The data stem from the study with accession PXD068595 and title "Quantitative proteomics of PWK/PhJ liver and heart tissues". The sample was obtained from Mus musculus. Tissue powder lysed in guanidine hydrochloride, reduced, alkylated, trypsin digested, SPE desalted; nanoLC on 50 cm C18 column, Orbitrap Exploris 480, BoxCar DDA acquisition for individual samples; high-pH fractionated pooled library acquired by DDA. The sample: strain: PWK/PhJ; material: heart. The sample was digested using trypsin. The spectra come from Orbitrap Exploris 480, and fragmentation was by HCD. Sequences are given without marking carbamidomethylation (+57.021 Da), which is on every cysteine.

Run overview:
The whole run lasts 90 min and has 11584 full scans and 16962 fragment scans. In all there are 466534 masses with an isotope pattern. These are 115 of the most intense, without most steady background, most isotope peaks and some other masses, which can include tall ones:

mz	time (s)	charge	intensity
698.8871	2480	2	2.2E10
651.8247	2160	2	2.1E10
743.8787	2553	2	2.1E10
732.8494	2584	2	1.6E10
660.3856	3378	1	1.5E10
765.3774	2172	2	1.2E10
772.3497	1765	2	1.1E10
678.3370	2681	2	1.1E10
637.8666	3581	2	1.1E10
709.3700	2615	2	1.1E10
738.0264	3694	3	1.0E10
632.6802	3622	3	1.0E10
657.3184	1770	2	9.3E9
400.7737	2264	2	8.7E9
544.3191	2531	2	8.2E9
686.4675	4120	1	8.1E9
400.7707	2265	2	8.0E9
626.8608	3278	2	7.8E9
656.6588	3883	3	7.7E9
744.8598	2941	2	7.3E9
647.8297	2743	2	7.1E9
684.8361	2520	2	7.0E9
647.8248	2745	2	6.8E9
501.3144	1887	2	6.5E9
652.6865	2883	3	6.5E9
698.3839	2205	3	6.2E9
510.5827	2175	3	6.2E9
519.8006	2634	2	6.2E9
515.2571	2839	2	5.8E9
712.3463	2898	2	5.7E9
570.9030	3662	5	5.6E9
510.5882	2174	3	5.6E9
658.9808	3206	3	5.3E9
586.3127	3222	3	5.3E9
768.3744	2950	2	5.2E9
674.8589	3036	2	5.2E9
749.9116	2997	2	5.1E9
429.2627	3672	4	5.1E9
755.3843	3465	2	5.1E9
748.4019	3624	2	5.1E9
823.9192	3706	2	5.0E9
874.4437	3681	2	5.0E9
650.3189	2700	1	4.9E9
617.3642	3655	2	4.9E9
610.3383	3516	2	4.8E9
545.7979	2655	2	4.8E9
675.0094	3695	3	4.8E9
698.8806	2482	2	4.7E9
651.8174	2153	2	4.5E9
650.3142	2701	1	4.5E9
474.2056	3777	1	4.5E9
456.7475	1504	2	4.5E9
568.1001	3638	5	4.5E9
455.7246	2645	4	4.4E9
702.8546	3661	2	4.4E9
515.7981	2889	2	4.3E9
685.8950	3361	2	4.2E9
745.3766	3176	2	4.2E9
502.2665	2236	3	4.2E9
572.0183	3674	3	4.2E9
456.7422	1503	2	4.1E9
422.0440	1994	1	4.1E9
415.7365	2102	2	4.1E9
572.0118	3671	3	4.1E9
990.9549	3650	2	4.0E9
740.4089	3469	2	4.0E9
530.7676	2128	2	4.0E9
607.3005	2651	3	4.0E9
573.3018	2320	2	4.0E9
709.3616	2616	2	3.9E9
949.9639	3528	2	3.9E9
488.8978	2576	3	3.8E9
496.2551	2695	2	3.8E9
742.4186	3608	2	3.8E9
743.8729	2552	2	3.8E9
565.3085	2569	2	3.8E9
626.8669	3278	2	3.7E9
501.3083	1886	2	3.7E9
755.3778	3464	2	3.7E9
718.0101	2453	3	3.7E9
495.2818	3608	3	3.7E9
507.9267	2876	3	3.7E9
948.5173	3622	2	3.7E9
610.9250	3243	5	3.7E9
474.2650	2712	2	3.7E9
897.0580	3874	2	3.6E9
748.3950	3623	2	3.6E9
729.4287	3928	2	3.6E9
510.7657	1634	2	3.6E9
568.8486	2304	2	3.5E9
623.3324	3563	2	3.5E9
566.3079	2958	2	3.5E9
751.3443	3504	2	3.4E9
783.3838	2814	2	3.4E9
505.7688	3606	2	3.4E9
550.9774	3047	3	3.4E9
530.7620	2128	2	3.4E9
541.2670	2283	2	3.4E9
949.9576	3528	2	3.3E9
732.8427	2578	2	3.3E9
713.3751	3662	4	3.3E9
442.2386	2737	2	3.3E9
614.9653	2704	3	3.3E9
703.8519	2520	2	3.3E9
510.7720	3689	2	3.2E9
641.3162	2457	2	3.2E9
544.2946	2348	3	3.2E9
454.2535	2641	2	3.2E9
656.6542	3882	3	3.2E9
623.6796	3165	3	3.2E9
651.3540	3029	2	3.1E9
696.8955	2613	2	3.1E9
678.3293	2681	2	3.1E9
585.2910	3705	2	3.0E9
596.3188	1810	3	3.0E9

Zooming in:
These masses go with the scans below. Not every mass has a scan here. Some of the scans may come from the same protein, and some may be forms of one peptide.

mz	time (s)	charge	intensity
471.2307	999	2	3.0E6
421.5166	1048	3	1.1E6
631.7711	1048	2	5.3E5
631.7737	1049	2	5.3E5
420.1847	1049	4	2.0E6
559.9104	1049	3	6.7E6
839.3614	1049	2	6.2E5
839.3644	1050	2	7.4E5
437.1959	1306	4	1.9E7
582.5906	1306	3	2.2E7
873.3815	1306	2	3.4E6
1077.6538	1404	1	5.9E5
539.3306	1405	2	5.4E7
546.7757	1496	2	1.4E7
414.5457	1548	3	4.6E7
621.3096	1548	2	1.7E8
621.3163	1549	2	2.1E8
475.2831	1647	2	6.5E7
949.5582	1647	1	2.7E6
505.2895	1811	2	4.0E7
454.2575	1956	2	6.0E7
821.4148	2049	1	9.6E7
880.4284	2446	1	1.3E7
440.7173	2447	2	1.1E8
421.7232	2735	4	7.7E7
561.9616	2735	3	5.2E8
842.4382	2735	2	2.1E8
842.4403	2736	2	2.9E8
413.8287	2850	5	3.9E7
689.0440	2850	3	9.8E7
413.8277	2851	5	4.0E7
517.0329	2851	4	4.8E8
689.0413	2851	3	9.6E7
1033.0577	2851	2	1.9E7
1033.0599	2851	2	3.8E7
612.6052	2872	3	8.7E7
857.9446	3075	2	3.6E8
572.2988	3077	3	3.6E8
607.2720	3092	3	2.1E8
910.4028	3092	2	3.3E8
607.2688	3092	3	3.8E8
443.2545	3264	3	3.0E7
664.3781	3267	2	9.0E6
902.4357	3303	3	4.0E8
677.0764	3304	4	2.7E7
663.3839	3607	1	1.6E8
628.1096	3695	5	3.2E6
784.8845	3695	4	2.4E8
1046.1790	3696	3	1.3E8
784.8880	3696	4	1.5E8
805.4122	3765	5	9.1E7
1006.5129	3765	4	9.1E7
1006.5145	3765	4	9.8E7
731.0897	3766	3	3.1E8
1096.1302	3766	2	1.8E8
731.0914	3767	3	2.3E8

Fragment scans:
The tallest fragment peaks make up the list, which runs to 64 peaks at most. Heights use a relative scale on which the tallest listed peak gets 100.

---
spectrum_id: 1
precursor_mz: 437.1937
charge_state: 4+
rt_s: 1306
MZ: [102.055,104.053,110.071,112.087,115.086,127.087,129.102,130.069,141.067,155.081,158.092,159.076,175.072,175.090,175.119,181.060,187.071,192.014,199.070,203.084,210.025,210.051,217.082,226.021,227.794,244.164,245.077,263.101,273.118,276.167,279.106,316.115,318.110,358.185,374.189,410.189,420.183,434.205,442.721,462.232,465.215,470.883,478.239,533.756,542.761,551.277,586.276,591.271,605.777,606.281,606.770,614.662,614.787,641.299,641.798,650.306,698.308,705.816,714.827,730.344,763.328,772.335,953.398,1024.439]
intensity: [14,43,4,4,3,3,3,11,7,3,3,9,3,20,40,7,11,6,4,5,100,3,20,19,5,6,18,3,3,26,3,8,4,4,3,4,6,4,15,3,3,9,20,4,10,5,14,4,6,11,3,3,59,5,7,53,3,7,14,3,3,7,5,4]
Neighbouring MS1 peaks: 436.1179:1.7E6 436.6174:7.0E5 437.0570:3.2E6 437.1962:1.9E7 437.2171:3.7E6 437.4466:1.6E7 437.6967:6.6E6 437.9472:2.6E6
Top hit: MADEAGSEAHREGETR
ID confidence: 99%
Source protein: Fibrinogen alpha chain (Fga, E9PV24)
Annotation: 102.055 = imm. E, 104.053 = imm. M, 110.071 = imm. H, 112.087 = imm. R-NH3, 158.092 = y1-NH3, 159.076 = internal AD-CO, 175.090 = a2, 175.119 = y1, 187.071 = internal AD, 199.070 = internal SE-H2O, 203.084 = b2, 217.082 = internal SE, 245.077 = internal DE, 276.167 = y2, 316.115 = internal ADE, 318.110 = b3, 374.189 = y6^2, 410.189 = y11^3, 434.205 = y7-NH3^2, 442.721 = y7^2, 462.232 = y4, 478.239 = y8^2, 533.756 = y9-H2O^2, 542.761 = y9^2, 586.276 = y10^2, 591.271 = y5, 605.777 = y11-H2O^2, 614.787 = y11^2, 641.299 = y12-H2O^2, 641.798 = y12-NH3^2, 650.306 = y12^2, 705.816 = y13-H2O^2, 714.827 = y13^2, 730.344 = y6-NH3, 763.328 = y14-H2O^2, 772.335 = y14^2

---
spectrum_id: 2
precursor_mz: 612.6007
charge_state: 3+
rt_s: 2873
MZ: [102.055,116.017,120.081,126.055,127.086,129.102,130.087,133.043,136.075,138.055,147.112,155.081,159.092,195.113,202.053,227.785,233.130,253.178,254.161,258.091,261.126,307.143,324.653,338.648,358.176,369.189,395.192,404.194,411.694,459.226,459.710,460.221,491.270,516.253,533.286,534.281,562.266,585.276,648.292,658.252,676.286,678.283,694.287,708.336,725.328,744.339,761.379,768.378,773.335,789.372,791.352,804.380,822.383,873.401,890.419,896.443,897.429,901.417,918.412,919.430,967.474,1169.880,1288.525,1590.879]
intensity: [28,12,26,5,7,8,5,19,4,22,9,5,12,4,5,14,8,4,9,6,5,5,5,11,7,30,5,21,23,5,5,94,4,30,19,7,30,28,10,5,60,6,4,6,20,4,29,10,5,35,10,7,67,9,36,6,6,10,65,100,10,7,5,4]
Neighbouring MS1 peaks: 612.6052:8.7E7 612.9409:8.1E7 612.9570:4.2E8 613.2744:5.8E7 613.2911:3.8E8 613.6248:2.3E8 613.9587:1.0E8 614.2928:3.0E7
Top hit: AM(+15.99)DSDWFAQNYMGRK
ID confidence: 90%
Source protein: Trifunctional enzyme subunit beta, mitochondrial (Hadhb, Q99JY0)
Annotation: 120.081 = imm. F, 129.102 = y1-H2O, 130.087 = y1-NH3, 136.075 = imm. Y, 147.112 = y1, 155.081 = b2-CH4SO, 159.092 = imm. W, 491.270 = y4, 708.336 = y11^2, 768.378 = y6, 896.443 = y7, 967.474 = y8

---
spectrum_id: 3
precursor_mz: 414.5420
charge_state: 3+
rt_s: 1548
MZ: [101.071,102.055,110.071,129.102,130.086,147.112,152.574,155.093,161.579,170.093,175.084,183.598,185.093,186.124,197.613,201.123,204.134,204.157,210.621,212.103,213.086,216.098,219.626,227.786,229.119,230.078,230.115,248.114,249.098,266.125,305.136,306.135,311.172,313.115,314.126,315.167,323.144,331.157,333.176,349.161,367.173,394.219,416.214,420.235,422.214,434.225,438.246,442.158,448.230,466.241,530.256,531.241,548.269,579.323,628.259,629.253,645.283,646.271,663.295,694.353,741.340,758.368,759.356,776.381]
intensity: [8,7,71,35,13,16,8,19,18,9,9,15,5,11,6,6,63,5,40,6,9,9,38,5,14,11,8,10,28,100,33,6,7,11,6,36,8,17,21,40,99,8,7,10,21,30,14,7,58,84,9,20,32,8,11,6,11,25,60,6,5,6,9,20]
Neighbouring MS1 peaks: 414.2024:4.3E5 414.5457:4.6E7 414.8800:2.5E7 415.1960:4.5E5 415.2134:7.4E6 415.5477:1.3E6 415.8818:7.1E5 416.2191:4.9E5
Top hit: HQTVLDNTEGK
ID confidence: 99%
Source protein: Serotransferrin (Tf, Q921I1)
Annotation: 101.071 = imm. Q, 102.055 = imm. E, 110.071 = imm. H, 129.102 = y1-H2O, 130.086 = y1-NH3, 147.112 = y1, 175.084 = b3-H2O^2, 186.124 = y2-H2O, 201.123 = internal TV, 204.134 = y2, 212.103 = internal QT-H2O, 216.098 = internal NT, 229.119 = internal LD, 230.078 = internal DN, 230.115 = internal QT, 248.114 = b2-H2O, 249.098 = b2-NH3, 266.125 = b2, 315.167 = y3-H2O, 323.144 = y6-H2O^2, 333.176 = y3, 349.161 = b3-H2O, 367.173 = b3, 416.214 = y4-H2O, 434.225 = y4, 438.246 = a4, 448.230 = b4-H2O, 466.241 = b4, 530.256 = y5-H2O, 531.241 = y5-NH3, 548.269 = y5, 579.323 = b5, 645.283 = y6-H2O, 646.271 = y6-NH3, 663.295 = y6, 694.353 = b6, 758.368 = y7-H2O, 759.356 = y7-NH3, 776.381 = y7

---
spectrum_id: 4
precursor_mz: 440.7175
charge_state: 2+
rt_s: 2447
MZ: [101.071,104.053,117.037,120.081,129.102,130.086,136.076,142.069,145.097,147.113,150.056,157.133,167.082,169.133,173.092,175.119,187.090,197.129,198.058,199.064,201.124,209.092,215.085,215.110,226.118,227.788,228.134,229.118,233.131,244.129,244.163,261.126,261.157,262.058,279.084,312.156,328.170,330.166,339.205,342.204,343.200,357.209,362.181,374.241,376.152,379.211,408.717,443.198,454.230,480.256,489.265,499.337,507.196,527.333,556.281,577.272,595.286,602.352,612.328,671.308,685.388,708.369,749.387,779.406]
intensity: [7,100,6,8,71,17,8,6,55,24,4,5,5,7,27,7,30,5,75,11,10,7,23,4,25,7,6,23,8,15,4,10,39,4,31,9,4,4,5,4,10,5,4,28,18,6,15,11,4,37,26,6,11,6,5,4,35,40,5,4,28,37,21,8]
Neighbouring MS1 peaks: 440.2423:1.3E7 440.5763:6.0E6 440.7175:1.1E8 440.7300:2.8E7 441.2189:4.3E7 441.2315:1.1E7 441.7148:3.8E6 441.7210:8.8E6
Top hit: MM(+15.99)LDLNK
ID confidence: 95%
Source protein: Trifunctional enzyme subunit beta, mitochondrial (Hadhb, Q99JY0)
Annotation: 104.053 = imm. M, 129.102 = y1-H2O, 130.086 = y1-NH3, 147.113 = y1, 215.085 = b2-CH4SO, 244.129 = y2-NH3, 261.157 = y2, 279.084 = b2, 328.170 = b3-CH4SO, 342.204 = internal LDL, 374.241 = y3, 376.152 = internal M(+15.99)LD, 408.717 = prec-CH4SO^2, 443.198 = b4-CH4SO, 489.265 = y4, 507.196 = b4, 556.281 = b5-CH4SO, 602.352 = y5, 685.388 = y6-CH4SO, 749.387 = y6

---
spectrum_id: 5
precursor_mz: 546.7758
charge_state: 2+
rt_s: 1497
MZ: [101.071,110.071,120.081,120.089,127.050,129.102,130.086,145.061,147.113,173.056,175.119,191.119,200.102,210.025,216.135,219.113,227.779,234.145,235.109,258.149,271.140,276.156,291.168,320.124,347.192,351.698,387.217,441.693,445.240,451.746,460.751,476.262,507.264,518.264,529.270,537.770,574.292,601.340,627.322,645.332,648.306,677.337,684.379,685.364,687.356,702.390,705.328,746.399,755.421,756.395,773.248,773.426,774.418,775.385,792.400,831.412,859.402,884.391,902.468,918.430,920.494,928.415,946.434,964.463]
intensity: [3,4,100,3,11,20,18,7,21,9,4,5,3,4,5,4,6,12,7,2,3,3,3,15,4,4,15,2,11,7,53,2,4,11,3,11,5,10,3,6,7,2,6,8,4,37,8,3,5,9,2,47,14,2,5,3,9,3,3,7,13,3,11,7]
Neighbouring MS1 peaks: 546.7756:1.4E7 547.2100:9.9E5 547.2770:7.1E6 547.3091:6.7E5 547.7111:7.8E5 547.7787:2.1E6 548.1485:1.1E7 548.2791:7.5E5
Top hit: GDFATRGPGSK
ID confidence: 99%
Source protein: Fibrinogen alpha chain (Fga, E9PV24)
Annotation: 120.081 = imm. F, 129.102 = y1-H2O, 130.086 = y1-NH3, 145.061 = a2, 147.113 = y1, 173.056 = b2, 191.119 = internal FA-CO, 216.135 = y2-H2O, 219.113 = internal FA, 234.145 = y2, 291.168 = y3, 320.124 = b3, 351.698 = y7^2, 387.217 = y8^2, 445.240 = y5, 451.746 = y9-H2O^2, 460.751 = y9^2, 476.262 = internal FATR, 518.264 = y10^2, 537.770 = prec-H2O^2, 601.340 = y6, 648.306 = b6, 677.337 = a7, 684.379 = y7-H2O, 685.364 = y7-NH3, 702.390 = y7, 705.328 = b7, 755.421 = y8-H2O, 756.395 = y8-NH3, 773.426 = y8, 831.412 = a9, 859.402 = b9, 920.494 = y9, 946.434 = b10

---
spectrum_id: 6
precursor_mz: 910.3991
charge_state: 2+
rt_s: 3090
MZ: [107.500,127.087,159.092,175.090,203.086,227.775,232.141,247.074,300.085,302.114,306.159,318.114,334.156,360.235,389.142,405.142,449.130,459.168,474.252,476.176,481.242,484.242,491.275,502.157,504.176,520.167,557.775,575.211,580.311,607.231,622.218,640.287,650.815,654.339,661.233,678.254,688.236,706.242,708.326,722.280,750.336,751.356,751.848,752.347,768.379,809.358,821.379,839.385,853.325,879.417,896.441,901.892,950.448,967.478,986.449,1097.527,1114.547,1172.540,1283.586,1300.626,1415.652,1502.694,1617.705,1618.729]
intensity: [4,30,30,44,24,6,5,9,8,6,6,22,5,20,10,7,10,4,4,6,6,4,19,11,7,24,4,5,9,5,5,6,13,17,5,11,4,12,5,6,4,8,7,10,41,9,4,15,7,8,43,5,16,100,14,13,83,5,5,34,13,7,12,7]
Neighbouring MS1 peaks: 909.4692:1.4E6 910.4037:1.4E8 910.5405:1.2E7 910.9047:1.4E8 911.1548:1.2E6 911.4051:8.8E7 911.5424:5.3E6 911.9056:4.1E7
Against scan 2, the neutral mass is about 16.00 Da lighter. The peaks in common include scan 2's y4, y6, y7, y8 and y11^2.
Top hit: AMDSDWFAQNYMGRK
ID confidence: 99%
Source protein: Trifunctional enzyme subunit beta, mitochondrial (Hadhb, Q99JY0)
Annotation: 159.092 = imm. W, 175.090 = a2, 203.086 = b2, 247.074 = internal MD, 302.114 = internal DW, 306.159 = internal WF-CO, 318.114 = b3, 334.156 = internal WF, 360.235 = y3, 389.142 = internal SDW, 405.142 = b4, 449.130 = internal MDSD, 474.252 = y4-NH3, 484.242 = y8^2, 491.275 = y4, 502.157 = b5-H2O, 504.176 = internal DSDW, 520.167 = b5, 557.775 = y9^2, 650.815 = y10^2, 654.339 = y5, 678.254 = a6, 688.236 = b6-H2O, 706.242 = b6, 708.326 = y11^2, 751.356 = y6-NH3, 751.848 = y12^2, 752.347 = y12^2+i, 768.379 = y6, 809.358 = y13^2, 853.325 = b7, 879.417 = y7-NH3, 896.441 = y7, 901.892 = prec-NH3^2, 950.448 = y8-NH3, 967.478 = y8, 1097.527 = y9-NH3, 1114.547 = y9, 1283.586 = y10-NH3, 1300.626 = y10, 1415.652 = y11, 1502.694 = y12, 1617.705 = y13

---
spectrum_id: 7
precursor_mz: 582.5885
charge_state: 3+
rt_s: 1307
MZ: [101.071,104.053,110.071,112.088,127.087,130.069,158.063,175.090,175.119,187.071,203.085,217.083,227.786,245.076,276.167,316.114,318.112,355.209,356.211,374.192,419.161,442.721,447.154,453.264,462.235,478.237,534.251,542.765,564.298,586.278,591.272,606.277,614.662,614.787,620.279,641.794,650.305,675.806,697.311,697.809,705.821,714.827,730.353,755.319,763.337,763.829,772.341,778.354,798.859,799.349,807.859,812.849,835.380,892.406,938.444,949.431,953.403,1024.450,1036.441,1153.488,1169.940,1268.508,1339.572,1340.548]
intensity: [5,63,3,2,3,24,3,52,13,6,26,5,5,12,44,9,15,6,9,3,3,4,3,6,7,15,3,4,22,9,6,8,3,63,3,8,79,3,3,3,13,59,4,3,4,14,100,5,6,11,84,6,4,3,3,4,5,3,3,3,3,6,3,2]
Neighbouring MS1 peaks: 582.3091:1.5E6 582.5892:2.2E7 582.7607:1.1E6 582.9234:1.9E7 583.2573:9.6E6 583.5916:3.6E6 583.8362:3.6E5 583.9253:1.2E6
Same neutral mass as scan 1, at another charge and at about the same time. Recurring here: that scan's y7^2, y8^2, y9^2, y10^2, y11^2, y12^2, y13^2 and y14^2.
Top hit: MADEAGSEAHREGETR
ID confidence: 99%
Source protein: Fibrinogen alpha chain (Fga, E9PV24)
Annotation: 104.053 = imm. M, 110.071 = imm. H, 112.088 = imm. R-NH3, 175.090 = a2, 175.119 = y1, 187.071 = internal AD, 203.085 = b2, 217.083 = internal SE, 245.076 = internal DE, 276.167 = y2, 316.114 = internal ADE, 318.112 = b3, 374.192 = y6^2, 419.161 = a4, 442.721 = y7^2, 447.154 = b4, 462.235 = y4, 478.237 = y8^2, 534.251 = y9-NH3^2, 542.765 = y9^2, 586.278 = y10^2, 591.272 = y5, 606.277 = y11-NH3^2, 614.787 = y11^2, 641.794 = y12-NH3^2, 650.305 = y12^2, 705.821 = y13-H2O^2, 714.827 = y13^2, 730.353 = y6-NH3, 763.337 = y14-H2O^2, 763.829 = y14-NH3^2, 772.341 = y14^2, 798.859 = y15-H2O^2, 799.349 = y15-NH3^2, 807.859 = y15^2, 938.444 = y8-NH3

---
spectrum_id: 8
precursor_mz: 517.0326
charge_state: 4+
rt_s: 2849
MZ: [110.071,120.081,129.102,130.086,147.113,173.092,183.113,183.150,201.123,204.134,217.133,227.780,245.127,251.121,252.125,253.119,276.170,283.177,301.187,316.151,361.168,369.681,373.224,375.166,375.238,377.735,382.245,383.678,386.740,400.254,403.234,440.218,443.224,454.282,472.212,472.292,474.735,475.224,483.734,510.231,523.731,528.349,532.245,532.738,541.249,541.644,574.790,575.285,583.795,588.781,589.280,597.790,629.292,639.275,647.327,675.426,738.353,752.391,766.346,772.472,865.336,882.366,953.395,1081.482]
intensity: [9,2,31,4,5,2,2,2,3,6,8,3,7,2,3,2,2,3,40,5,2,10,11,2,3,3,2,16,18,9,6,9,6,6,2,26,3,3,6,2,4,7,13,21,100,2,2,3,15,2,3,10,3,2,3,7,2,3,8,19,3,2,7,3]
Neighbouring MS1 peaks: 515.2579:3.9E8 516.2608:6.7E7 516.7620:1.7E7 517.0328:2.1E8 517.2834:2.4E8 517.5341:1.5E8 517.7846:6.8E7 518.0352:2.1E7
Top hit: KAQDEGHLSDIVPFKVPGK
ID confidence: 99%
Source protein: Trifunctional enzyme subunit beta, mitochondrial (Hadhb, Q99JY0)
Annotation: 110.071 = imm. H, 120.081 = imm. F, 129.102 = y1-H2O, 130.086 = y1-NH3, 147.113 = y1, 183.113 = b2-NH3, 201.123 = internal LS, 204.134 = y2, 217.133 = internal PF-CO, 245.127 = internal PF, 276.170 = internal FK, 283.177 = y3-H2O, 301.187 = y3, 316.151 = internal LSD, 361.168 = b10^3, 373.224 = internal PFK, 375.166 = b7-NH3^2, 375.238 = internal FKV, 382.245 = y4-H2O, 383.678 = b7^2, 386.740 = y7^2, 400.254 = y4, 440.218 = b8^2, 443.224 = b4, 472.292 = internal VPFK, 474.735 = b9-H2O^2, 475.224 = b9-NH3^2, 483.734 = b9^2, 528.349 = y5, 532.245 = b10-H2O^2, 532.738 = b10-NH3^2, 541.249 = b10^2, 588.781 = b11-H2O^2, 589.280 = b11-NH3^2, 597.790 = b11^2, 629.292 = b6, 647.327 = b12^2, 675.426 = y6, 738.353 = a7, 766.346 = b7, 772.472 = y7, 1081.482 = b10

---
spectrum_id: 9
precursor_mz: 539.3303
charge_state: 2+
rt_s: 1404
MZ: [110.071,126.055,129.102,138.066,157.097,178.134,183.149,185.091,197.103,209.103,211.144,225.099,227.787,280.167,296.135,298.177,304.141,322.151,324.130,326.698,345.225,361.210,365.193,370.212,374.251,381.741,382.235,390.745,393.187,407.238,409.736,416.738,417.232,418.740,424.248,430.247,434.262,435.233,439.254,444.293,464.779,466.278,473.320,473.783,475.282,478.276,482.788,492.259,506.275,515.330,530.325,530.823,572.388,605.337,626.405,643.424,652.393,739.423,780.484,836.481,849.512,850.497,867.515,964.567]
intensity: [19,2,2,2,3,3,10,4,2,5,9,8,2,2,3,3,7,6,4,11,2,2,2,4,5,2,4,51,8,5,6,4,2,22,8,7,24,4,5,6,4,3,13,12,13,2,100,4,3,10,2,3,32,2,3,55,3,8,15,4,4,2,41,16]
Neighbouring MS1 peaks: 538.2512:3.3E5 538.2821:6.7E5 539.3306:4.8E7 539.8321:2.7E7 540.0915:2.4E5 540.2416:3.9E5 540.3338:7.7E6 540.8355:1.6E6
Top hit: IPSHAVVARK
ID confidence: 99%
Source protein: Serotransferrin (Tf, Q921I1)
Annotation: 110.071 = imm. H, 129.102 = y1-H2O, 157.097 = internal PS-CO, 183.149 = a2, 185.091 = internal PS, 197.103 = internal SH-CO, 209.103 = internal HA, 211.144 = b2, 225.099 = internal SH, 280.167 = b3-H2O, 296.135 = internal SHA, 298.177 = b3, 304.141 = internal PSH-H2O, 322.151 = internal PSH, 374.251 = y3, 382.235 = y7-NH3^2, 390.745 = y7^2, 393.187 = internal PSHA, 407.238 = a4, 434.262 = y8^2, 435.233 = b4, 466.278 = b9^2, 473.320 = y4, 473.783 = y9-H2O^2, 478.276 = a5, 482.788 = y9^2, 492.259 = internal PSHAV, 506.275 = b5, 530.325 = prec-H2O^2, 572.388 = y5, 605.337 = b6, 626.405 = y6-NH3, 643.424 = y6, 780.484 = y7, 849.512 = y8-H2O, 850.497 = y8-NH3, 867.515 = y8, 964.567 = y9

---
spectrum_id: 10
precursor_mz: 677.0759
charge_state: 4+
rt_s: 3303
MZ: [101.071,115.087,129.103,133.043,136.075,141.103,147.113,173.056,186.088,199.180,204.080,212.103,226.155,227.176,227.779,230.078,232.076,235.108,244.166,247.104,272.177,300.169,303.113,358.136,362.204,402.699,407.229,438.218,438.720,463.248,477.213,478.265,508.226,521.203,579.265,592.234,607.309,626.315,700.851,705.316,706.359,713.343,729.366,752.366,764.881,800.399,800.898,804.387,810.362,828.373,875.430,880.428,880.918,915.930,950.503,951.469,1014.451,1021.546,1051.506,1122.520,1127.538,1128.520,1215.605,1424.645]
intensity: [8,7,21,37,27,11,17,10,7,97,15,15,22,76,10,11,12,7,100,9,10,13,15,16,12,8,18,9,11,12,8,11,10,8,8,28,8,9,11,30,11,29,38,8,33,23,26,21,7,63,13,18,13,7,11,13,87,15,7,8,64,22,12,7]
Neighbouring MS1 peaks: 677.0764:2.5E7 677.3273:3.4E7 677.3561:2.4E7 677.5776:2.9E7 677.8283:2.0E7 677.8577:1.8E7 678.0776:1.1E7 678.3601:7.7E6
Top hit: DGGQYALVAACAAGGQGHAMIVEAYPK
ID confidence: 99%
Source protein: Trifunctional enzyme subunit beta, mitochondrial (Hadhb, Q99JY0)
Annotation: 101.071 = imm. Q, 129.103 = y1-H2O, 133.043 = imm. C(cam), 136.075 = imm. Y, 147.113 = y1, 173.056 = b2, 186.088 = internal AGG, 226.155 = y2-H2O, 230.078 = b3, 244.166 = y2, 303.113 = internal AAC, 358.136 = b4, 407.229 = y3, 478.265 = y4, 521.203 = b5, 592.234 = b6, 607.309 = y5, 700.851 = y13^2, 705.316 = b7, 729.366 = y14^2, 764.881 = y15^2, 800.399 = y16^2, 800.898 = y16^2+i, 804.387 = b8, 875.430 = b9, 880.428 = y17^2, 915.930 = y18^2, 950.503 = y8, 1021.546 = y9, 1215.605 = y11

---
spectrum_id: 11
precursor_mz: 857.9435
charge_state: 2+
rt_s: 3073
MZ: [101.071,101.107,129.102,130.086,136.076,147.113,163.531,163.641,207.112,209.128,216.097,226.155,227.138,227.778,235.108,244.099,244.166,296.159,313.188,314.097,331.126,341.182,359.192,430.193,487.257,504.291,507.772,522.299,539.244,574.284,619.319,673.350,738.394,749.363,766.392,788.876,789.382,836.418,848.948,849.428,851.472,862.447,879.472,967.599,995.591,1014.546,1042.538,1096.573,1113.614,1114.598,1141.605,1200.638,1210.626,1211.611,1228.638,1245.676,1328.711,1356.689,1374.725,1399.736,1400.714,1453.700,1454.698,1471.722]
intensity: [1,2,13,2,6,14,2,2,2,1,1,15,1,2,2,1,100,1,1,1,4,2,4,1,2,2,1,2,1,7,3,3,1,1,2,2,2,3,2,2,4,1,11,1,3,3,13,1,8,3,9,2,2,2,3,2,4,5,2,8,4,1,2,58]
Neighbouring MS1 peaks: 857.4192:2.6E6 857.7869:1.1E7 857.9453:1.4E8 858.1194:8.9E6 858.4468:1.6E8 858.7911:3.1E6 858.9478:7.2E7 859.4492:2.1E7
Top hit: AYLRDFIYVSQDPK
ID confidence: 99%
Source protein: Trifunctional enzyme subunit beta, mitochondrial (Hadhb, Q99JY0)
Annotation: 101.071 = imm. Q, 101.107 = imm. K, 129.102 = y1-H2O, 130.086 = y1-NH3, 136.076 = imm. Y, 147.113 = y1, 207.112 = a2, 216.097 = internal SQ, 226.155 = y2-H2O, 227.138 = y2-NH3, 235.108 = b2, 244.166 = y2, 331.126 = internal SQD, 341.182 = y3-H2O, 359.192 = y3, 430.193 = internal VSQD, 487.257 = y4, 504.291 = b4, 574.284 = y5, 619.319 = b5, 673.350 = y6, 738.394 = a6, 749.363 = b6-NH3, 766.392 = b6, 836.418 = y7, 848.948 = prec-H2O^2, 849.428 = prec-NH3^2, 851.472 = a7, 862.447 = b7-NH3, 879.472 = b7, 1014.546 = a8, 1042.538 = b8, 1096.573 = y9, 1113.614 = a9, 1141.605 = b9, 1200.638 = a10, 1210.626 = b10-H2O, 1228.638 = b10, 1356.689 = b11, 1453.700 = b12-H2O, 1454.698 = b12-NH3, 1471.722 = b12

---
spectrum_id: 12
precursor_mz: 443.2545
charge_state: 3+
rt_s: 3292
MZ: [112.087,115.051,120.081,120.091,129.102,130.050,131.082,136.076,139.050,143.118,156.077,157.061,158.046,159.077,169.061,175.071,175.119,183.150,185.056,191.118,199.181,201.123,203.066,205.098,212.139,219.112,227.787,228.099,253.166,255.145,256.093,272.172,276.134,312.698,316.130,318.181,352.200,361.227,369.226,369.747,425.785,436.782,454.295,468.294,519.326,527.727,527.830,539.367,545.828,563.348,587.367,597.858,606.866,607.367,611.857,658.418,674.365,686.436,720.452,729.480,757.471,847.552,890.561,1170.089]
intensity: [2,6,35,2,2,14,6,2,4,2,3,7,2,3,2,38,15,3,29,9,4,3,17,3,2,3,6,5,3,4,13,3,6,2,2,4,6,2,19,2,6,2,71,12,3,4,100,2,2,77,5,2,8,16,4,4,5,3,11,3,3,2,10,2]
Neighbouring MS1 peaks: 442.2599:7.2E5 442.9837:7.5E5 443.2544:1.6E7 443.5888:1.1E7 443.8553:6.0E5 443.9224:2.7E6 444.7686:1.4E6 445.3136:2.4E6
Top hit: DSAFGLLRVPPR
ID confidence: 99%
Source protein: Serotransferrin (Tf, Q921I1)
Annotation: 112.087 = imm. R-NH3, 120.081 = imm. F, 131.082 = internal SA-CO, 159.077 = internal SA, 175.071 = a2, 175.119 = y1, 185.056 = b2-H2O, 191.118 = internal AF-CO, 203.066 = b2, 205.098 = internal FG, 219.112 = internal AF, 255.145 = y2-NH3, 256.093 = b3-H2O, 272.172 = y2, 276.134 = internal AFG, 312.698 = y5^2, 318.181 = internal FGL, 352.200 = y3-NH3, 369.226 = y3, 425.785 = y7^2, 454.295 = y8^2, 468.294 = y4, 527.830 = y9^2, 563.348 = y10^2, 597.858 = y11-H2O^2, 606.866 = y11^2, 607.367 = y5-NH3, 720.452 = y6-NH3, 890.561 = y8-NH3

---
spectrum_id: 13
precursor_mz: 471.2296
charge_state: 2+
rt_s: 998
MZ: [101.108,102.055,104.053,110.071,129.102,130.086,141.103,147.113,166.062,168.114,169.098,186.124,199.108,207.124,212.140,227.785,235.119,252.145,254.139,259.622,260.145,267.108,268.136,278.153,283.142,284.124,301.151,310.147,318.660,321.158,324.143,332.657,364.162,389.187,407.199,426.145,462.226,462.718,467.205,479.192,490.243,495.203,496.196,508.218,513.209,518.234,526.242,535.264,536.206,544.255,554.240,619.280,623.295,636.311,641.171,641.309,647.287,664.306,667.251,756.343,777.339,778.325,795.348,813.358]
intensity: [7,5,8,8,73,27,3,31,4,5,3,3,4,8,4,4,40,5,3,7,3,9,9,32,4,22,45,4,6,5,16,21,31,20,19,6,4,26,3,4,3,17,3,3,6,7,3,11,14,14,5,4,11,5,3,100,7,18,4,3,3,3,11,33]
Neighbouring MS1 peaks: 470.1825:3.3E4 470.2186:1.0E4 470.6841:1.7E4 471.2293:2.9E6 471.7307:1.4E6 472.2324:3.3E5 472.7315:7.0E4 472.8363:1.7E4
Top hit: KGDPHEMK
ID confidence: 99%
Source protein: NADH dehydrogenase [ubiquinone] 1 alpha subcomplex subunit 10, mitochondrial (Ndufa10, Q99LC3)
Annotation: 101.108 = a1, 102.055 = imm. E, 104.053 = imm. M, 110.071 = imm. H, 129.102 = y1-H2O, 130.086 = y1-NH3, 147.113 = y1, 168.114 = b2-H2O, 169.098 = b2-NH3, 186.124 = b2, 207.124 = internal PH-CO, 235.119 = internal PH, 259.622 = b5-NH3^2, 260.145 = y2-H2O, 267.108 = internal HE, 268.136 = b5^2, 278.153 = y2, 283.142 = b3-H2O, 284.124 = b3-NH3, 301.151 = b3, 321.158 = y5^2, 324.143 = b6-NH3^2, 332.657 = b6^2, 364.162 = internal PHE, 389.187 = y3-H2O, 407.199 = y3, 462.226 = prec-H2O^2, 462.718 = prec-NH3^2, 479.192 = internal DPHE, 495.203 = internal PHEM, 518.234 = b5-NH3, 526.242 = y4-H2O, 535.264 = b5, 544.255 = y4, 623.295 = y5-H2O, 636.311 = a6, 641.309 = y5, 664.306 = b6, 756.343 = y6, 777.339 = b7-H2O, 778.325 = b7-NH3, 795.348 = b7, 813.358 = y7

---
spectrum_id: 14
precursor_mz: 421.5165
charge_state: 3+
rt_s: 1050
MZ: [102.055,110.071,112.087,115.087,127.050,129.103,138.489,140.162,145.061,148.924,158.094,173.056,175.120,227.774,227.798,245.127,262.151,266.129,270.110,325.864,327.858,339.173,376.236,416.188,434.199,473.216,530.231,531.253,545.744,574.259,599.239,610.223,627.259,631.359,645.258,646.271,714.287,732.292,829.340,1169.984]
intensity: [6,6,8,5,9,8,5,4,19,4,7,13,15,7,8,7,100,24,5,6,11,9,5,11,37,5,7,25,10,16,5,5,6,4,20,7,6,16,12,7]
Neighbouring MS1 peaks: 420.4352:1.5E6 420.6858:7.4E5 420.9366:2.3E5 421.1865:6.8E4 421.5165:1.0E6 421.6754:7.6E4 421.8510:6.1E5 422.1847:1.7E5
Top hit: DGGSRGDSPGDSR
ID confidence: 99%
Source protein: Fibrinogen alpha chain (Fga, E9PV24)
Annotation: 112.087 = imm. R-NH3, 145.061 = a2, 158.094 = y1-NH3, 173.056 = b2, 175.120 = y1, 245.127 = y2-NH3, 262.151 = y2, 266.129 = y5^2, 270.110 = internal PGD, 416.188 = y4-H2O, 434.199 = y4, 530.231 = b6, 531.253 = y5, 545.744 = y11^2, 574.259 = y12^2, 645.258 = b7, 714.287 = b8-H2O, 732.292 = b8, 829.340 = b9

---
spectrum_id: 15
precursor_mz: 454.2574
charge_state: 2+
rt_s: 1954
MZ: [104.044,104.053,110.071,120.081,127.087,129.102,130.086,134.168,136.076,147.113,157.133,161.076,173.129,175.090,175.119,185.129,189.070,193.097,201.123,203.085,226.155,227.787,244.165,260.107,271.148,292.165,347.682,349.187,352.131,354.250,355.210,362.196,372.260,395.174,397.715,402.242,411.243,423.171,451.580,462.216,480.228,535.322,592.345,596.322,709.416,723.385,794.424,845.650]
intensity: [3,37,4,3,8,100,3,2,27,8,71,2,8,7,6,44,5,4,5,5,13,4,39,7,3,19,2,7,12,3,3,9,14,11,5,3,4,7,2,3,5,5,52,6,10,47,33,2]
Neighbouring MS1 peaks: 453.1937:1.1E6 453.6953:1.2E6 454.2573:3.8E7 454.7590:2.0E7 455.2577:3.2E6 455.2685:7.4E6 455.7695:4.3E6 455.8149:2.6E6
Top hit: LAMGYKPK
ID confidence: 99%
Source protein: Trifunctional enzyme subunit beta, mitochondrial (Hadhb, Q99JY0)
Annotation: 104.053 = imm. M, 129.102 = y1-H2O, 130.086 = y1-NH3, 136.076 = imm. Y, 147.113 = y1, 157.133 = a2, 161.076 = internal MG-CO, 175.090 = internal AM-CO, 185.129 = b2, 189.070 = internal MG, 203.085 = internal AM, 226.155 = y2-H2O, 244.165 = y2, 260.107 = internal AMG, 292.165 = internal YK, 349.187 = internal GYK, 352.131 = internal MGY, 354.250 = y3-H2O, 362.196 = y6^2, 372.260 = y3, 397.715 = y7^2, 423.171 = internal AMGY, 480.228 = internal MGYK, 535.322 = y4, 592.345 = y5, 723.385 = y6, 794.424 = y7

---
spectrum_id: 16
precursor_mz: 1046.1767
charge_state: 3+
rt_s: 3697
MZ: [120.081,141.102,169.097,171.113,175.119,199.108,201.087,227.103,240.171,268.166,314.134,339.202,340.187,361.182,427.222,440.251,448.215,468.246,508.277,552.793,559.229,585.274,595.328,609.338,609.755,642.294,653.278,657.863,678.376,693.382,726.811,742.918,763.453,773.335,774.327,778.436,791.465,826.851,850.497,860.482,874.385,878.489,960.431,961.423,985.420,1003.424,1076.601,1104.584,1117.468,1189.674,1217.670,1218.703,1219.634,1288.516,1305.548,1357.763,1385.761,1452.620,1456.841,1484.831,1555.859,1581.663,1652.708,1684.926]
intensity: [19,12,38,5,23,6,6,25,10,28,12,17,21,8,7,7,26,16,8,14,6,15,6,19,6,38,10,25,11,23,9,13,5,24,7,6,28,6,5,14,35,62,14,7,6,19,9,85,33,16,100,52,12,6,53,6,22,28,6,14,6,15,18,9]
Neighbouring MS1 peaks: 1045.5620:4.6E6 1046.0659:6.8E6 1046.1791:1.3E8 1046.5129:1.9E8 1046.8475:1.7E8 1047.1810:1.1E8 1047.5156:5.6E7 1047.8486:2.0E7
Top hit: FRLNFLSPELPAVAEFSTNETMGHSADR
ID confidence: 99%
Source protein: Trifunctional enzyme subunit beta, mitochondrial (Hadhb, Q99JY0)
Annotation: 120.081 = imm. F, 141.102 = internal PA-CO, 169.097 = internal PA, 171.113 = internal AV, 175.119 = y1, 199.108 = internal PE-CO, 201.087 = internal AE, 227.103 = internal PE, 268.166 = internal PAV, 314.134 = internal SPE, 339.202 = internal PAVA, 340.187 = internal PEL, 361.182 = y3, 427.222 = internal LSPE, 448.215 = y4, 468.246 = internal PAVAE, 508.277 = internal PELPA, 552.793 = b9^2, 585.274 = y5, 609.338 = b10^2, 609.755 = y11^2, 642.294 = y6, 653.278 = y12^2, 657.863 = b11^2, 678.376 = b5, 693.382 = b12^2, 726.811 = y13^2, 742.918 = b13^2, 773.335 = y7, 778.436 = b14^2, 791.465 = b6, 826.851 = y15^2, 850.497 = a7, 860.482 = b7-H2O, 874.385 = y8, 878.489 = b7, 960.431 = y18^2, 985.420 = y9-H2O, 1003.424 = y9, 1104.584 = b9, 1117.468 = y10, 1189.674 = a10, 1217.670 = b10, 1288.516 = y12-NH3, 1305.548 = y12, 1357.763 = a12, 1385.761 = b12, 1452.620 = y13, 1484.831 = b13, 1555.859 = b14, 1581.663 = y14, 1652.708 = y15

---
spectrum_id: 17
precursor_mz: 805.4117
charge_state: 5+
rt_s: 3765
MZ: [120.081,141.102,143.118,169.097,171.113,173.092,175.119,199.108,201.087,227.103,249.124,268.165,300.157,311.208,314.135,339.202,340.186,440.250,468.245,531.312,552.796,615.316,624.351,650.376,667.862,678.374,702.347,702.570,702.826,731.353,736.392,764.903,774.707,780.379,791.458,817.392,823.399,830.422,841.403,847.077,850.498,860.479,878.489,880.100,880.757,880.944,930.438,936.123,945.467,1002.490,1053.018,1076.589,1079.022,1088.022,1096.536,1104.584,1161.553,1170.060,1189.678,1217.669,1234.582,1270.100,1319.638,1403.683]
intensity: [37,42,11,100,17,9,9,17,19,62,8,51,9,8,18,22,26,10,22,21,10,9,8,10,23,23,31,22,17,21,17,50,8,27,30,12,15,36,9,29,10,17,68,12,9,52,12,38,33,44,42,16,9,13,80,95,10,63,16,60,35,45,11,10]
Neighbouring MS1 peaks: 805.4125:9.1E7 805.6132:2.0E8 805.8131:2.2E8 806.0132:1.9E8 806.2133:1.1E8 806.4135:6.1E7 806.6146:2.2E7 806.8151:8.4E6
Against scan 16, the neutral mass is about 886.51 Da heavier. Recurring here: scan 16's b5, b6, b7, b9, b9^2, b10 and y1. Moved by the same mass, divided by the ion's charge: that scan's y11^2 to 1053.018 (y20^2 here), y12^2 to 1096.536 (y21^2 here), y13^2 to 1170.060 (y22^2 here), y15^2 to 1270.100 (y24^2 here), y18^2 to 1403.683 (y27^2 here).
Top hit: FRLNFLSPELPAVAEFSTNETMGHSADRLAAAFAVSR
ID confidence: 99%
Source protein: Trifunctional enzyme subunit beta, mitochondrial (Hadhb, Q99JY0)
Annotation: 120.081 = imm. F, 141.102 = internal PA-CO, 143.118 = internal AV-CO, 169.097 = internal PA, 171.113 = internal AV, 173.092 = internal AE-CO, 175.119 = y1, 199.108 = internal PE-CO, 201.087 = internal AE, 227.103 = internal PE, 268.165 = internal PAV, 300.157 = internal VAE, 314.135 = internal SPE, 339.202 = internal PAVA, 340.186 = internal PEL, 468.245 = internal PAVAE, 552.796 = b9^2, 615.316 = internal PAVAEF, 624.351 = y12^2, 650.376 = a5, 667.862 = y13^2, 678.374 = b5, 702.347 = y20^3, 731.353 = y21^3, 736.392 = y14^2, 764.903 = y15^2, 780.379 = y22^3, 791.458 = b6, 823.399 = y23^3, 830.422 = y16^2, 847.077 = y24^3, 850.498 = a7, 860.479 = b7-H2O, 878.489 = b7, 880.100 = y25^3, 880.944 = y17^2, 936.123 = y27^3, 945.467 = y18^2, 1002.490 = y19^2, 1053.018 = y20^2, 1076.589 = a9, 1088.022 = y21-NH3^2, 1096.536 = y21^2, 1104.584 = b9, 1161.553 = y22-NH3^2, 1170.060 = y22^2, 1189.678 = a10, 1217.669 = b10, 1234.582 = y23^2, 1270.100 = y24^2, 1319.638 = y25^2, 1403.683 = y27^2

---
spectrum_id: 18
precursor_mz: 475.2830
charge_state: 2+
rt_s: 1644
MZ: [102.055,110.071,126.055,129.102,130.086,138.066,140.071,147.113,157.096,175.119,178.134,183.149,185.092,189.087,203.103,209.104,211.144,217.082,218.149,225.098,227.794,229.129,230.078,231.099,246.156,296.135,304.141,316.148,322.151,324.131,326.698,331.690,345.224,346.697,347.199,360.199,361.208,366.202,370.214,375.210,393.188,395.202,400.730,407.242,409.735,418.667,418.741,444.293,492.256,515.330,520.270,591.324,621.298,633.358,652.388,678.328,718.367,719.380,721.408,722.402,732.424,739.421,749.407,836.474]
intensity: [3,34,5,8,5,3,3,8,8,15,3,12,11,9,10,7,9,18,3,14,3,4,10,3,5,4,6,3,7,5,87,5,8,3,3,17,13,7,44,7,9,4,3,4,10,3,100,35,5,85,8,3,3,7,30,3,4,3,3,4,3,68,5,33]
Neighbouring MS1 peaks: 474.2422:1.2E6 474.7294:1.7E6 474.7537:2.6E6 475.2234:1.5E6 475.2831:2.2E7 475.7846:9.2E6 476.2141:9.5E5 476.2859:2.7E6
Compared with scan 9, this peptide measures about 128.09 Da lighter. The peaks in common include scan 9's b2. Shifted by that mass: that scan's y3 to 246.156 (y2 here), y4 to 345.224 (y3 here), y5 to 444.293 (y4 here), y6 to 515.330 (y5 here), y7 to 652.388 (y6 here).
Top hit: IPSHAVVAR
ID confidence: 99%
Source protein: Serotransferrin (Tf, Q921I1)
Annotation: 110.071 = imm. H, 157.096 = internal PS-CO, 175.119 = y1, 183.149 = a2, 185.092 = internal PS, 209.104 = internal HA, 211.144 = b2, 225.098 = internal SH, 229.129 = y2-NH3, 246.156 = y2, 296.135 = internal SHA, 304.141 = internal PSH-H2O, 322.151 = internal PSH, 326.698 = y6^2, 345.224 = y3, 361.208 = y7-H2O^2, 370.214 = y7^2, 393.188 = internal PSHA, 395.202 = internal SHAV, 407.242 = internal HAVV, 409.735 = y8-H2O^2, 418.741 = y8^2, 444.293 = y4, 492.256 = internal PSHAV, 515.330 = y5, 591.324 = internal PSHAVV, 652.388 = y6, 721.408 = y7-H2O, 739.421 = y7, 836.474 = y8

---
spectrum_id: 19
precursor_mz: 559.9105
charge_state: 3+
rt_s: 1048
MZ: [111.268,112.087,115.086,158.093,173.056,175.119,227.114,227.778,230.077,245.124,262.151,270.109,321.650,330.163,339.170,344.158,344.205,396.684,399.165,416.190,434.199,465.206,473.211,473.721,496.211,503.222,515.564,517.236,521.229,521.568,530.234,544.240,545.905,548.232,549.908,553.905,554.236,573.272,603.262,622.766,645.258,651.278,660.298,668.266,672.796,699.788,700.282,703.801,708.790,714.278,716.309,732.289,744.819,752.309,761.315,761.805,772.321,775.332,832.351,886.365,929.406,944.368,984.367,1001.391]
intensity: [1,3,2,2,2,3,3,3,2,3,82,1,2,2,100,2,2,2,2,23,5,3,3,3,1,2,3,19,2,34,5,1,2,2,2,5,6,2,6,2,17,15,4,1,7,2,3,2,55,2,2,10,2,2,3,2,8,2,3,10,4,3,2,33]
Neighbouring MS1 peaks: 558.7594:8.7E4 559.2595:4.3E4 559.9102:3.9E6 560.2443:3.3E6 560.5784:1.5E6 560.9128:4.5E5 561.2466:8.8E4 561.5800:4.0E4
Compared with scan 14, the neutral mass is about 415.18 Da heavier. The peaks in common include that scan's b2, b6, b7, b8, y1, y2 and y4. Moved by the same mass, divided by the ion's charge: scan 14's y5^2 to 473.721 (y9^2 here).
Top hit: DGGSRGDSPGDSRGDSR
ID confidence: 99%
Source protein: Fibrinogen alpha chain (Fga, E9PV24)
Annotation: 112.087 = imm. R-NH3, 158.093 = y1-NH3, 173.056 = b2, 175.119 = y1, 230.077 = b3, 245.124 = y2-NH3, 262.151 = y2, 270.109 = internal PGD, 330.163 = y6-H2O^2, 339.170 = y6^2, 396.684 = y7^2, 416.190 = y4-H2O, 434.199 = y4, 465.206 = y9-NH3^2, 473.211 = b5, 473.721 = y9^2, 517.236 = y10^2, 521.568 = y16^3, 530.234 = b6, 553.905 = prec-H2O^3, 554.236 = prec-NH3^3, 573.272 = y5-NH3, 603.262 = y12^2, 622.766 = b13^2, 645.258 = b7, 651.278 = b14^2, 672.796 = y13-NH3^2, 699.788 = b15-H2O^2, 700.282 = b15-NH3^2, 708.790 = b15^2, 714.278 = b8-H2O, 716.309 = y14-NH3^2, 732.289 = b8, 744.819 = y15-NH3^2, 752.309 = b16^2, 775.332 = y7-NH3, 832.351 = y8-NH3, 886.365 = b10, 929.406 = y9-NH3, 984.367 = b11-NH3, 1001.391 = b11

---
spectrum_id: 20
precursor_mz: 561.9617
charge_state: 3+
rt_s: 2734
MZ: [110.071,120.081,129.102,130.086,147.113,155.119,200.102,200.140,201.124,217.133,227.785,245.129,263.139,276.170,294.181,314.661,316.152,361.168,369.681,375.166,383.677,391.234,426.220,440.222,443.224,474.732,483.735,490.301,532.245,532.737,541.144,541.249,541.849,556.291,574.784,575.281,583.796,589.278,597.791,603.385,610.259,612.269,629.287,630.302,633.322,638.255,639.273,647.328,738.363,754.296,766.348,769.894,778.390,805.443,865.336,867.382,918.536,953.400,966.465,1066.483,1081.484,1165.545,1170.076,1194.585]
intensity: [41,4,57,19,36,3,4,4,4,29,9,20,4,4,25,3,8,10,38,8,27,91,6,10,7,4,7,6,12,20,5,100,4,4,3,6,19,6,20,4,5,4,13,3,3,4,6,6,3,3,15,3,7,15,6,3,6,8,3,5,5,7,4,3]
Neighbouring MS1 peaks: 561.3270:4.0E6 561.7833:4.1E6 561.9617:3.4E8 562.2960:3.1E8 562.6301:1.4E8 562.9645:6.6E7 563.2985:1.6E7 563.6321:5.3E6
Compared with scan 8, this peptide measures about 381.24 Da lighter. Shared peaks include that scan's b7^2, b8^2, b9^2, b10, b10^2, b11^2, b12^2 and y1. Shifted by that mass: that scan's y6 to 294.181 (y2 here), y7 to 391.234 (y3 here).
Top hit: KAQDEGHLSDIVPFK
ID confidence: 99%
Source protein: Trifunctional enzyme subunit beta, mitochondrial (Hadhb, Q99JY0)
Annotation: 110.071 = imm. H, 120.081 = imm. F, 129.102 = y1-H2O, 130.086 = y1-NH3, 147.113 = y1, 200.102 = internal AQ, 200.140 = b2, 201.124 = internal LS, 217.133 = internal PF-CO, 245.129 = internal PF, 276.170 = y2-H2O, 294.181 = y2, 316.152 = internal LSD, 375.166 = b7-NH3^2, 383.677 = b7^2, 391.234 = y3, 440.222 = b8^2, 443.224 = b4, 474.732 = b9-H2O^2, 483.735 = b9^2, 490.301 = y4, 532.245 = b10-H2O^2, 532.737 = b10-NH3^2, 541.249 = b10^2, 556.291 = prec-NH3^3, 589.278 = b11-NH3^2, 597.791 = b11^2, 603.385 = y5, 612.269 = b6-NH3, 629.287 = b6, 647.328 = b12^2, 766.348 = b7, 778.390 = y14^2, 805.443 = y7, 918.536 = y8, 966.465 = b9, 1081.484 = b10, 1194.585 = b11

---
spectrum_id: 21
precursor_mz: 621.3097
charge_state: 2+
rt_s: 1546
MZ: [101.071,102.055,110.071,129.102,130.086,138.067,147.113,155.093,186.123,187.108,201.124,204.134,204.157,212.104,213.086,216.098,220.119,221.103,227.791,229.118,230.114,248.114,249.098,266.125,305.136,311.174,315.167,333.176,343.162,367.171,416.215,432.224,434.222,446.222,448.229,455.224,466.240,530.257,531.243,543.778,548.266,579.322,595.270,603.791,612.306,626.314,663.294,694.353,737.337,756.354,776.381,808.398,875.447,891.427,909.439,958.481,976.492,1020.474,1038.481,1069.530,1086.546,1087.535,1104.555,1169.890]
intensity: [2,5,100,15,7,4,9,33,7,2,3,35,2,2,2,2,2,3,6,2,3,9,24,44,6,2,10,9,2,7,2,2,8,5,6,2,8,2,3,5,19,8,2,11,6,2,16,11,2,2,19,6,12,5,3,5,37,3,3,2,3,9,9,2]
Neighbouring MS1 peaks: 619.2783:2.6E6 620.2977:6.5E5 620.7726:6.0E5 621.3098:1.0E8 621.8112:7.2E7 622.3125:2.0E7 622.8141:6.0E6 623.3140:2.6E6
Same neutral mass as scan 3, in a different charge state and at about the same time. Recurring here: that scan's b6, y1, y2, y3, y4, y5, y6 and y7.
Top hit: HQTVLDNTEGK
ID confidence: 99%
Source protein: Serotransferrin (Tf, Q921I1)
Annotation: 101.071 = imm. Q, 102.055 = imm. E, 110.071 = imm. H, 129.102 = y1-H2O, 130.086 = y1-NH3, 147.113 = y1, 186.123 = y2-H2O, 187.108 = y2-NH3, 201.124 = internal TV, 204.134 = y2, 212.104 = internal QT-H2O, 216.098 = internal NT, 229.118 = internal LD, 230.114 = internal QT, 248.114 = b2-H2O, 249.098 = b2-NH3, 266.125 = b2, 315.167 = y3-H2O, 333.176 = y3, 343.162 = internal LDN, 367.171 = b3, 416.215 = y4-H2O, 434.222 = y4, 446.222 = b8-H2O^2, 448.229 = b4-H2O, 455.224 = b8^2, 466.240 = b4, 530.257 = y5-H2O, 531.243 = y5-NH3, 543.778 = y10-H2O^2, 548.266 = y5, 579.322 = b5, 612.306 = prec-H2O^2, 663.294 = y6, 694.353 = b6, 776.381 = y7, 808.398 = b7, 875.447 = y8, 891.427 = b8-H2O, 909.439 = b8, 958.481 = y9-H2O, 976.492 = y9, 1020.474 = b9-H2O, 1038.481 = b9, 1086.546 = y10-H2O, 1087.535 = y10-NH3, 1104.555 = y10

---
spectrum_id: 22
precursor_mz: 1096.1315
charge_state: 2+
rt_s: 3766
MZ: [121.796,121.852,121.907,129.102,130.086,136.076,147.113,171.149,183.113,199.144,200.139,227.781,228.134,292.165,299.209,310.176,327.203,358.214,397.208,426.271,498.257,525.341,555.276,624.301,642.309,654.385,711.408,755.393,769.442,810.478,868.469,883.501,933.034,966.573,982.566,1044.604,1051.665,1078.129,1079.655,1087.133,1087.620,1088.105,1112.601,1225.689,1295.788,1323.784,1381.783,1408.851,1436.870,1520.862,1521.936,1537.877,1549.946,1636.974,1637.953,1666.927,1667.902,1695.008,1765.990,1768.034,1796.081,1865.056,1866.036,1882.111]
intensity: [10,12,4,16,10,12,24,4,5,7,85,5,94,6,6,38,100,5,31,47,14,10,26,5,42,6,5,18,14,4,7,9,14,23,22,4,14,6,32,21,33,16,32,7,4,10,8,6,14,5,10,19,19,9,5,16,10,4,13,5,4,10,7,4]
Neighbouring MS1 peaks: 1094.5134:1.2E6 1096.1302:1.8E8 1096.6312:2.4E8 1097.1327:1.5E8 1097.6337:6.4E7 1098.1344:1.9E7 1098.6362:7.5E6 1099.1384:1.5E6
Top hit: NIVVVEGVRIPFLLSGTSYK
ID confidence: 99%
Source protein: Trifunctional enzyme subunit beta, mitochondrial (Hadhb, Q99JY0)
Annotation: 129.102 = y1-H2O, 130.086 = y1-NH3, 136.076 = imm. Y, 147.113 = y1, 171.149 = internal VV-CO, 199.144 = internal VV, 200.139 = a2, 228.134 = b2, 292.165 = y2-H2O, 299.209 = a3, 310.176 = y2, 327.203 = b3, 358.214 = internal IPF, 397.208 = y3, 426.271 = b4, 498.257 = y4, 525.341 = b5, 555.276 = y5, 624.301 = y6-H2O, 642.309 = y6, 654.385 = b6, 711.408 = b7, 755.393 = y7, 769.442 = y14^2, 810.478 = b8, 868.469 = y8, 883.501 = y16^2, 933.034 = y17^2, 966.573 = b9, 982.566 = y18^2, 1051.665 = a10, 1079.655 = b10, 1087.133 = prec-H2O^2, 1087.620 = prec-NH3^2, 1112.601 = y10, 1225.689 = y11, 1295.788 = a12, 1323.784 = b12, 1381.783 = y12, 1436.870 = b13, 1520.862 = y14-NH3, 1537.877 = y14, 1549.946 = b14, 1636.974 = b15, 1666.927 = y15, 1765.990 = y16, 1865.056 = y17

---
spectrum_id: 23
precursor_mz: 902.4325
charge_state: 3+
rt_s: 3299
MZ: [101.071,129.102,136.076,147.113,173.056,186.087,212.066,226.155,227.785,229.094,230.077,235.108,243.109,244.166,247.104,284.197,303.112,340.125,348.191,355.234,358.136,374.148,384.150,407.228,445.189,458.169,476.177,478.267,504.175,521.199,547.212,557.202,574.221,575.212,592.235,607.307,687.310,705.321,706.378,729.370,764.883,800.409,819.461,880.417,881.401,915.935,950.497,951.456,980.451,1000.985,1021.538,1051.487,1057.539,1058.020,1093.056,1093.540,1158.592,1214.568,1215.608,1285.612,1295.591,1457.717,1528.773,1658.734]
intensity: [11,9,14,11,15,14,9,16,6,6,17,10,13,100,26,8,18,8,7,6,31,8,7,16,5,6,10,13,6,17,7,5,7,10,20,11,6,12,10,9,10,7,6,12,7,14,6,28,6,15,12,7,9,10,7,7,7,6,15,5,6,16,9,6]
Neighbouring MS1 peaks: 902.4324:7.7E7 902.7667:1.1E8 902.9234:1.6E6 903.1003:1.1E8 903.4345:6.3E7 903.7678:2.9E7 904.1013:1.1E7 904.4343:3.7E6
The same neutral mass as scan 10, at another charge and at about the same time. The peaks in common include scan 10's y8, y9, y11, y14^2, y15^2, y16^2, y17^2 and y18^2.
Top hit: DGGQYALVAACAAGGQGHAMIVEAYPK
ID confidence: 99%
Source protein: Trifunctional enzyme subunit beta, mitochondrial (Hadhb, Q99JY0)
Annotation: 101.071 = imm. Q, 129.102 = y1-H2O, 136.076 = imm. Y, 147.113 = y1, 173.056 = b2, 186.087 = internal GQ, 212.066 = b3-H2O, 226.155 = y2-H2O, 230.077 = b3, 235.108 = internal YA, 243.109 = internal GGQ, 244.166 = y2, 284.197 = internal ALV, 303.112 = internal AAC, 340.125 = b4-H2O, 348.191 = internal YAL, 355.234 = internal ALVA, 358.136 = b4, 374.148 = internal AACA, 407.228 = y3, 478.267 = y4, 504.175 = b5-NH3, 521.199 = b5, 574.221 = b6-H2O, 575.212 = b6-NH3, 592.235 = b6, 607.307 = y5, 687.310 = b7-H2O, 705.321 = b7, 706.378 = y6, 729.370 = y14^2, 764.883 = y15^2, 800.409 = y16^2, 819.461 = y7, 880.417 = y17^2, 915.935 = y18^2, 950.497 = y8, 951.456 = y19^2, 1000.985 = y20^2, 1021.538 = y9, 1057.539 = y21^2, 1093.056 = y22^2, 1158.592 = y10, 1215.608 = y11, 1457.717 = y14

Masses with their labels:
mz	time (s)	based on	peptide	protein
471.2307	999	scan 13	KGDPHEMK	Ndufa10
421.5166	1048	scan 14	DGGSRGDSPGDSR	Fga
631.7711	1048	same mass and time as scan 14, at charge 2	DGGSRGDSPGDSR	Fga
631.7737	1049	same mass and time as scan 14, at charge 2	DGGSRGDSPGDSR	Fga
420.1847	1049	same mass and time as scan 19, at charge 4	DGGSRGDSPGDSRGDSR	Fga
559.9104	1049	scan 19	DGGSRGDSPGDSRGDSR	Fga
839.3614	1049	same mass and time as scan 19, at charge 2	DGGSRGDSPGDSRGDSR	Fga
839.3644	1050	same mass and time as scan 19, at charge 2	DGGSRGDSPGDSRGDSR	Fga
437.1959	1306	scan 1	MADEAGSEAHREGETR	Fga
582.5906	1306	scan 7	MADEAGSEAHREGETR	Fga
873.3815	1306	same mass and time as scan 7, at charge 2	MADEAGSEAHREGETR	Fga
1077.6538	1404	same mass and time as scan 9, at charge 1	IPSHAVVARK	Tf
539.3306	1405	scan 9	IPSHAVVARK	Tf
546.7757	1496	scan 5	GDFATRGPGSK	Fga
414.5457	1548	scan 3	HQTVLDNTEGK	Tf
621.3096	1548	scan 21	HQTVLDNTEGK	Tf
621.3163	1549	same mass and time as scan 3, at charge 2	HQTVLDNTEGK	Tf
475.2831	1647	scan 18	IPSHAVVAR	Tf
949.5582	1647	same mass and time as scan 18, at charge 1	IPSHAVVAR	Tf
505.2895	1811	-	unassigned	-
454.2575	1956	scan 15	LAMGYKPK	Hadhb
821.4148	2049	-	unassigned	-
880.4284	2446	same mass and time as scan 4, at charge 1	MM(+15.99)LDLNK	Hadhb
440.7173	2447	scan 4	MM(+15.99)LDLNK	Hadhb
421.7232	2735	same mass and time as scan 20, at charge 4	KAQDEGHLSDIVPFK	Hadhb
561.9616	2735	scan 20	KAQDEGHLSDIVPFK	Hadhb
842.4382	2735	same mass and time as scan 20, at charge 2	KAQDEGHLSDIVPFK	Hadhb
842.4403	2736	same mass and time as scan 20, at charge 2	KAQDEGHLSDIVPFK	Hadhb
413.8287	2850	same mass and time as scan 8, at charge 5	KAQDEGHLSDIVPFKVPGK	Hadhb
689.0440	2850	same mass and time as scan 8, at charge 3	KAQDEGHLSDIVPFKVPGK	Hadhb
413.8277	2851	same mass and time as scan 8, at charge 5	KAQDEGHLSDIVPFKVPGK	Hadhb
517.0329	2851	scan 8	KAQDEGHLSDIVPFKVPGK	Hadhb
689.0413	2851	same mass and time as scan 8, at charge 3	KAQDEGHLSDIVPFKVPGK	Hadhb
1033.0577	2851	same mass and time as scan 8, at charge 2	KAQDEGHLSDIVPFKVPGK	Hadhb
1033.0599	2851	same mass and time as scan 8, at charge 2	KAQDEGHLSDIVPFKVPGK	Hadhb
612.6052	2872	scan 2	AM(+15.99)DSDWFAQNYMGRK	Hadhb
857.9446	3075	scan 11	AYLRDFIYVSQDPK	Hadhb
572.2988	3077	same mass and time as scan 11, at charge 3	AYLRDFIYVSQDPK	Hadhb
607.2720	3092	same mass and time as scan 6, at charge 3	AMDSDWFAQNYMGRK	Hadhb
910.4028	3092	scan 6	AMDSDWFAQNYMGRK	Hadhb
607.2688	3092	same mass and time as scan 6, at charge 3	AMDSDWFAQNYMGRK	Hadhb
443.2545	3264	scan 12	DSAFGLLRVPPR	Tf
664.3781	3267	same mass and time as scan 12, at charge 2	DSAFGLLRVPPR	Tf
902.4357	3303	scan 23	DGGQYALVAACAAGGQGHAMIVEAYPK	Hadhb
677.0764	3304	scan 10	DGGQYALVAACAAGGQGHAMIVEAYPK	Hadhb
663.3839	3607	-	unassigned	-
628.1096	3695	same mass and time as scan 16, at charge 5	FRLNFLSPELPAVAEFSTNETMGHSADR	Hadhb
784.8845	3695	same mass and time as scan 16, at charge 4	FRLNFLSPELPAVAEFSTNETMGHSADR	Hadhb
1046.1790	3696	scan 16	FRLNFLSPELPAVAEFSTNETMGHSADR	Hadhb
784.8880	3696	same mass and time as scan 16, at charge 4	FRLNFLSPELPAVAEFSTNETMGHSADR	Hadhb
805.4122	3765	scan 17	FRLNFLSPELPAVAEFSTNETMGHSADRLAAAFAVSR	Hadhb
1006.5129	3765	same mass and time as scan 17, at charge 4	FRLNFLSPELPAVAEFSTNETMGHSADRLAAAFAVSR	Hadhb
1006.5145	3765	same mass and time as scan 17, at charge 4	FRLNFLSPELPAVAEFSTNETMGHSADRLAAAFAVSR	Hadhb
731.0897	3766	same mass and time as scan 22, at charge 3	NIVVVEGVRIPFLLSGTSYK	Hadhb
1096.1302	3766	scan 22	NIVVVEGVRIPFLLSGTSYK	Hadhb
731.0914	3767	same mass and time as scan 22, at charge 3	NIVVVEGVRIPFLLSGTSYK	Hadhb

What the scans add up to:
- Scans 1, 5, 7, 14 and 19: 4 peptides of Fibrinogen alpha chain (Fga, E9PV24). These scans cover residues 268-295 and 525-540 of its 789 residues.
- Scans 2, 4, 6, 8, 10, 11, 15, 16, 17, 20, 22 and 23: 10 peptides of Trifunctional enzyme subunit beta, mitochondrial (Hadhb, Q99JY0). These scans cover residues 54-73, 183-189, 203-239, 255-273, 328-349, 393-407 and 449-475 of its 475 residues.
- Scans 3, 9, 12, 18 and 21: 4 peptides of Serotransferrin (Tf, Q921I1). These scans cover residues 265-274, 316-327 and 555-565 of its 697 residues.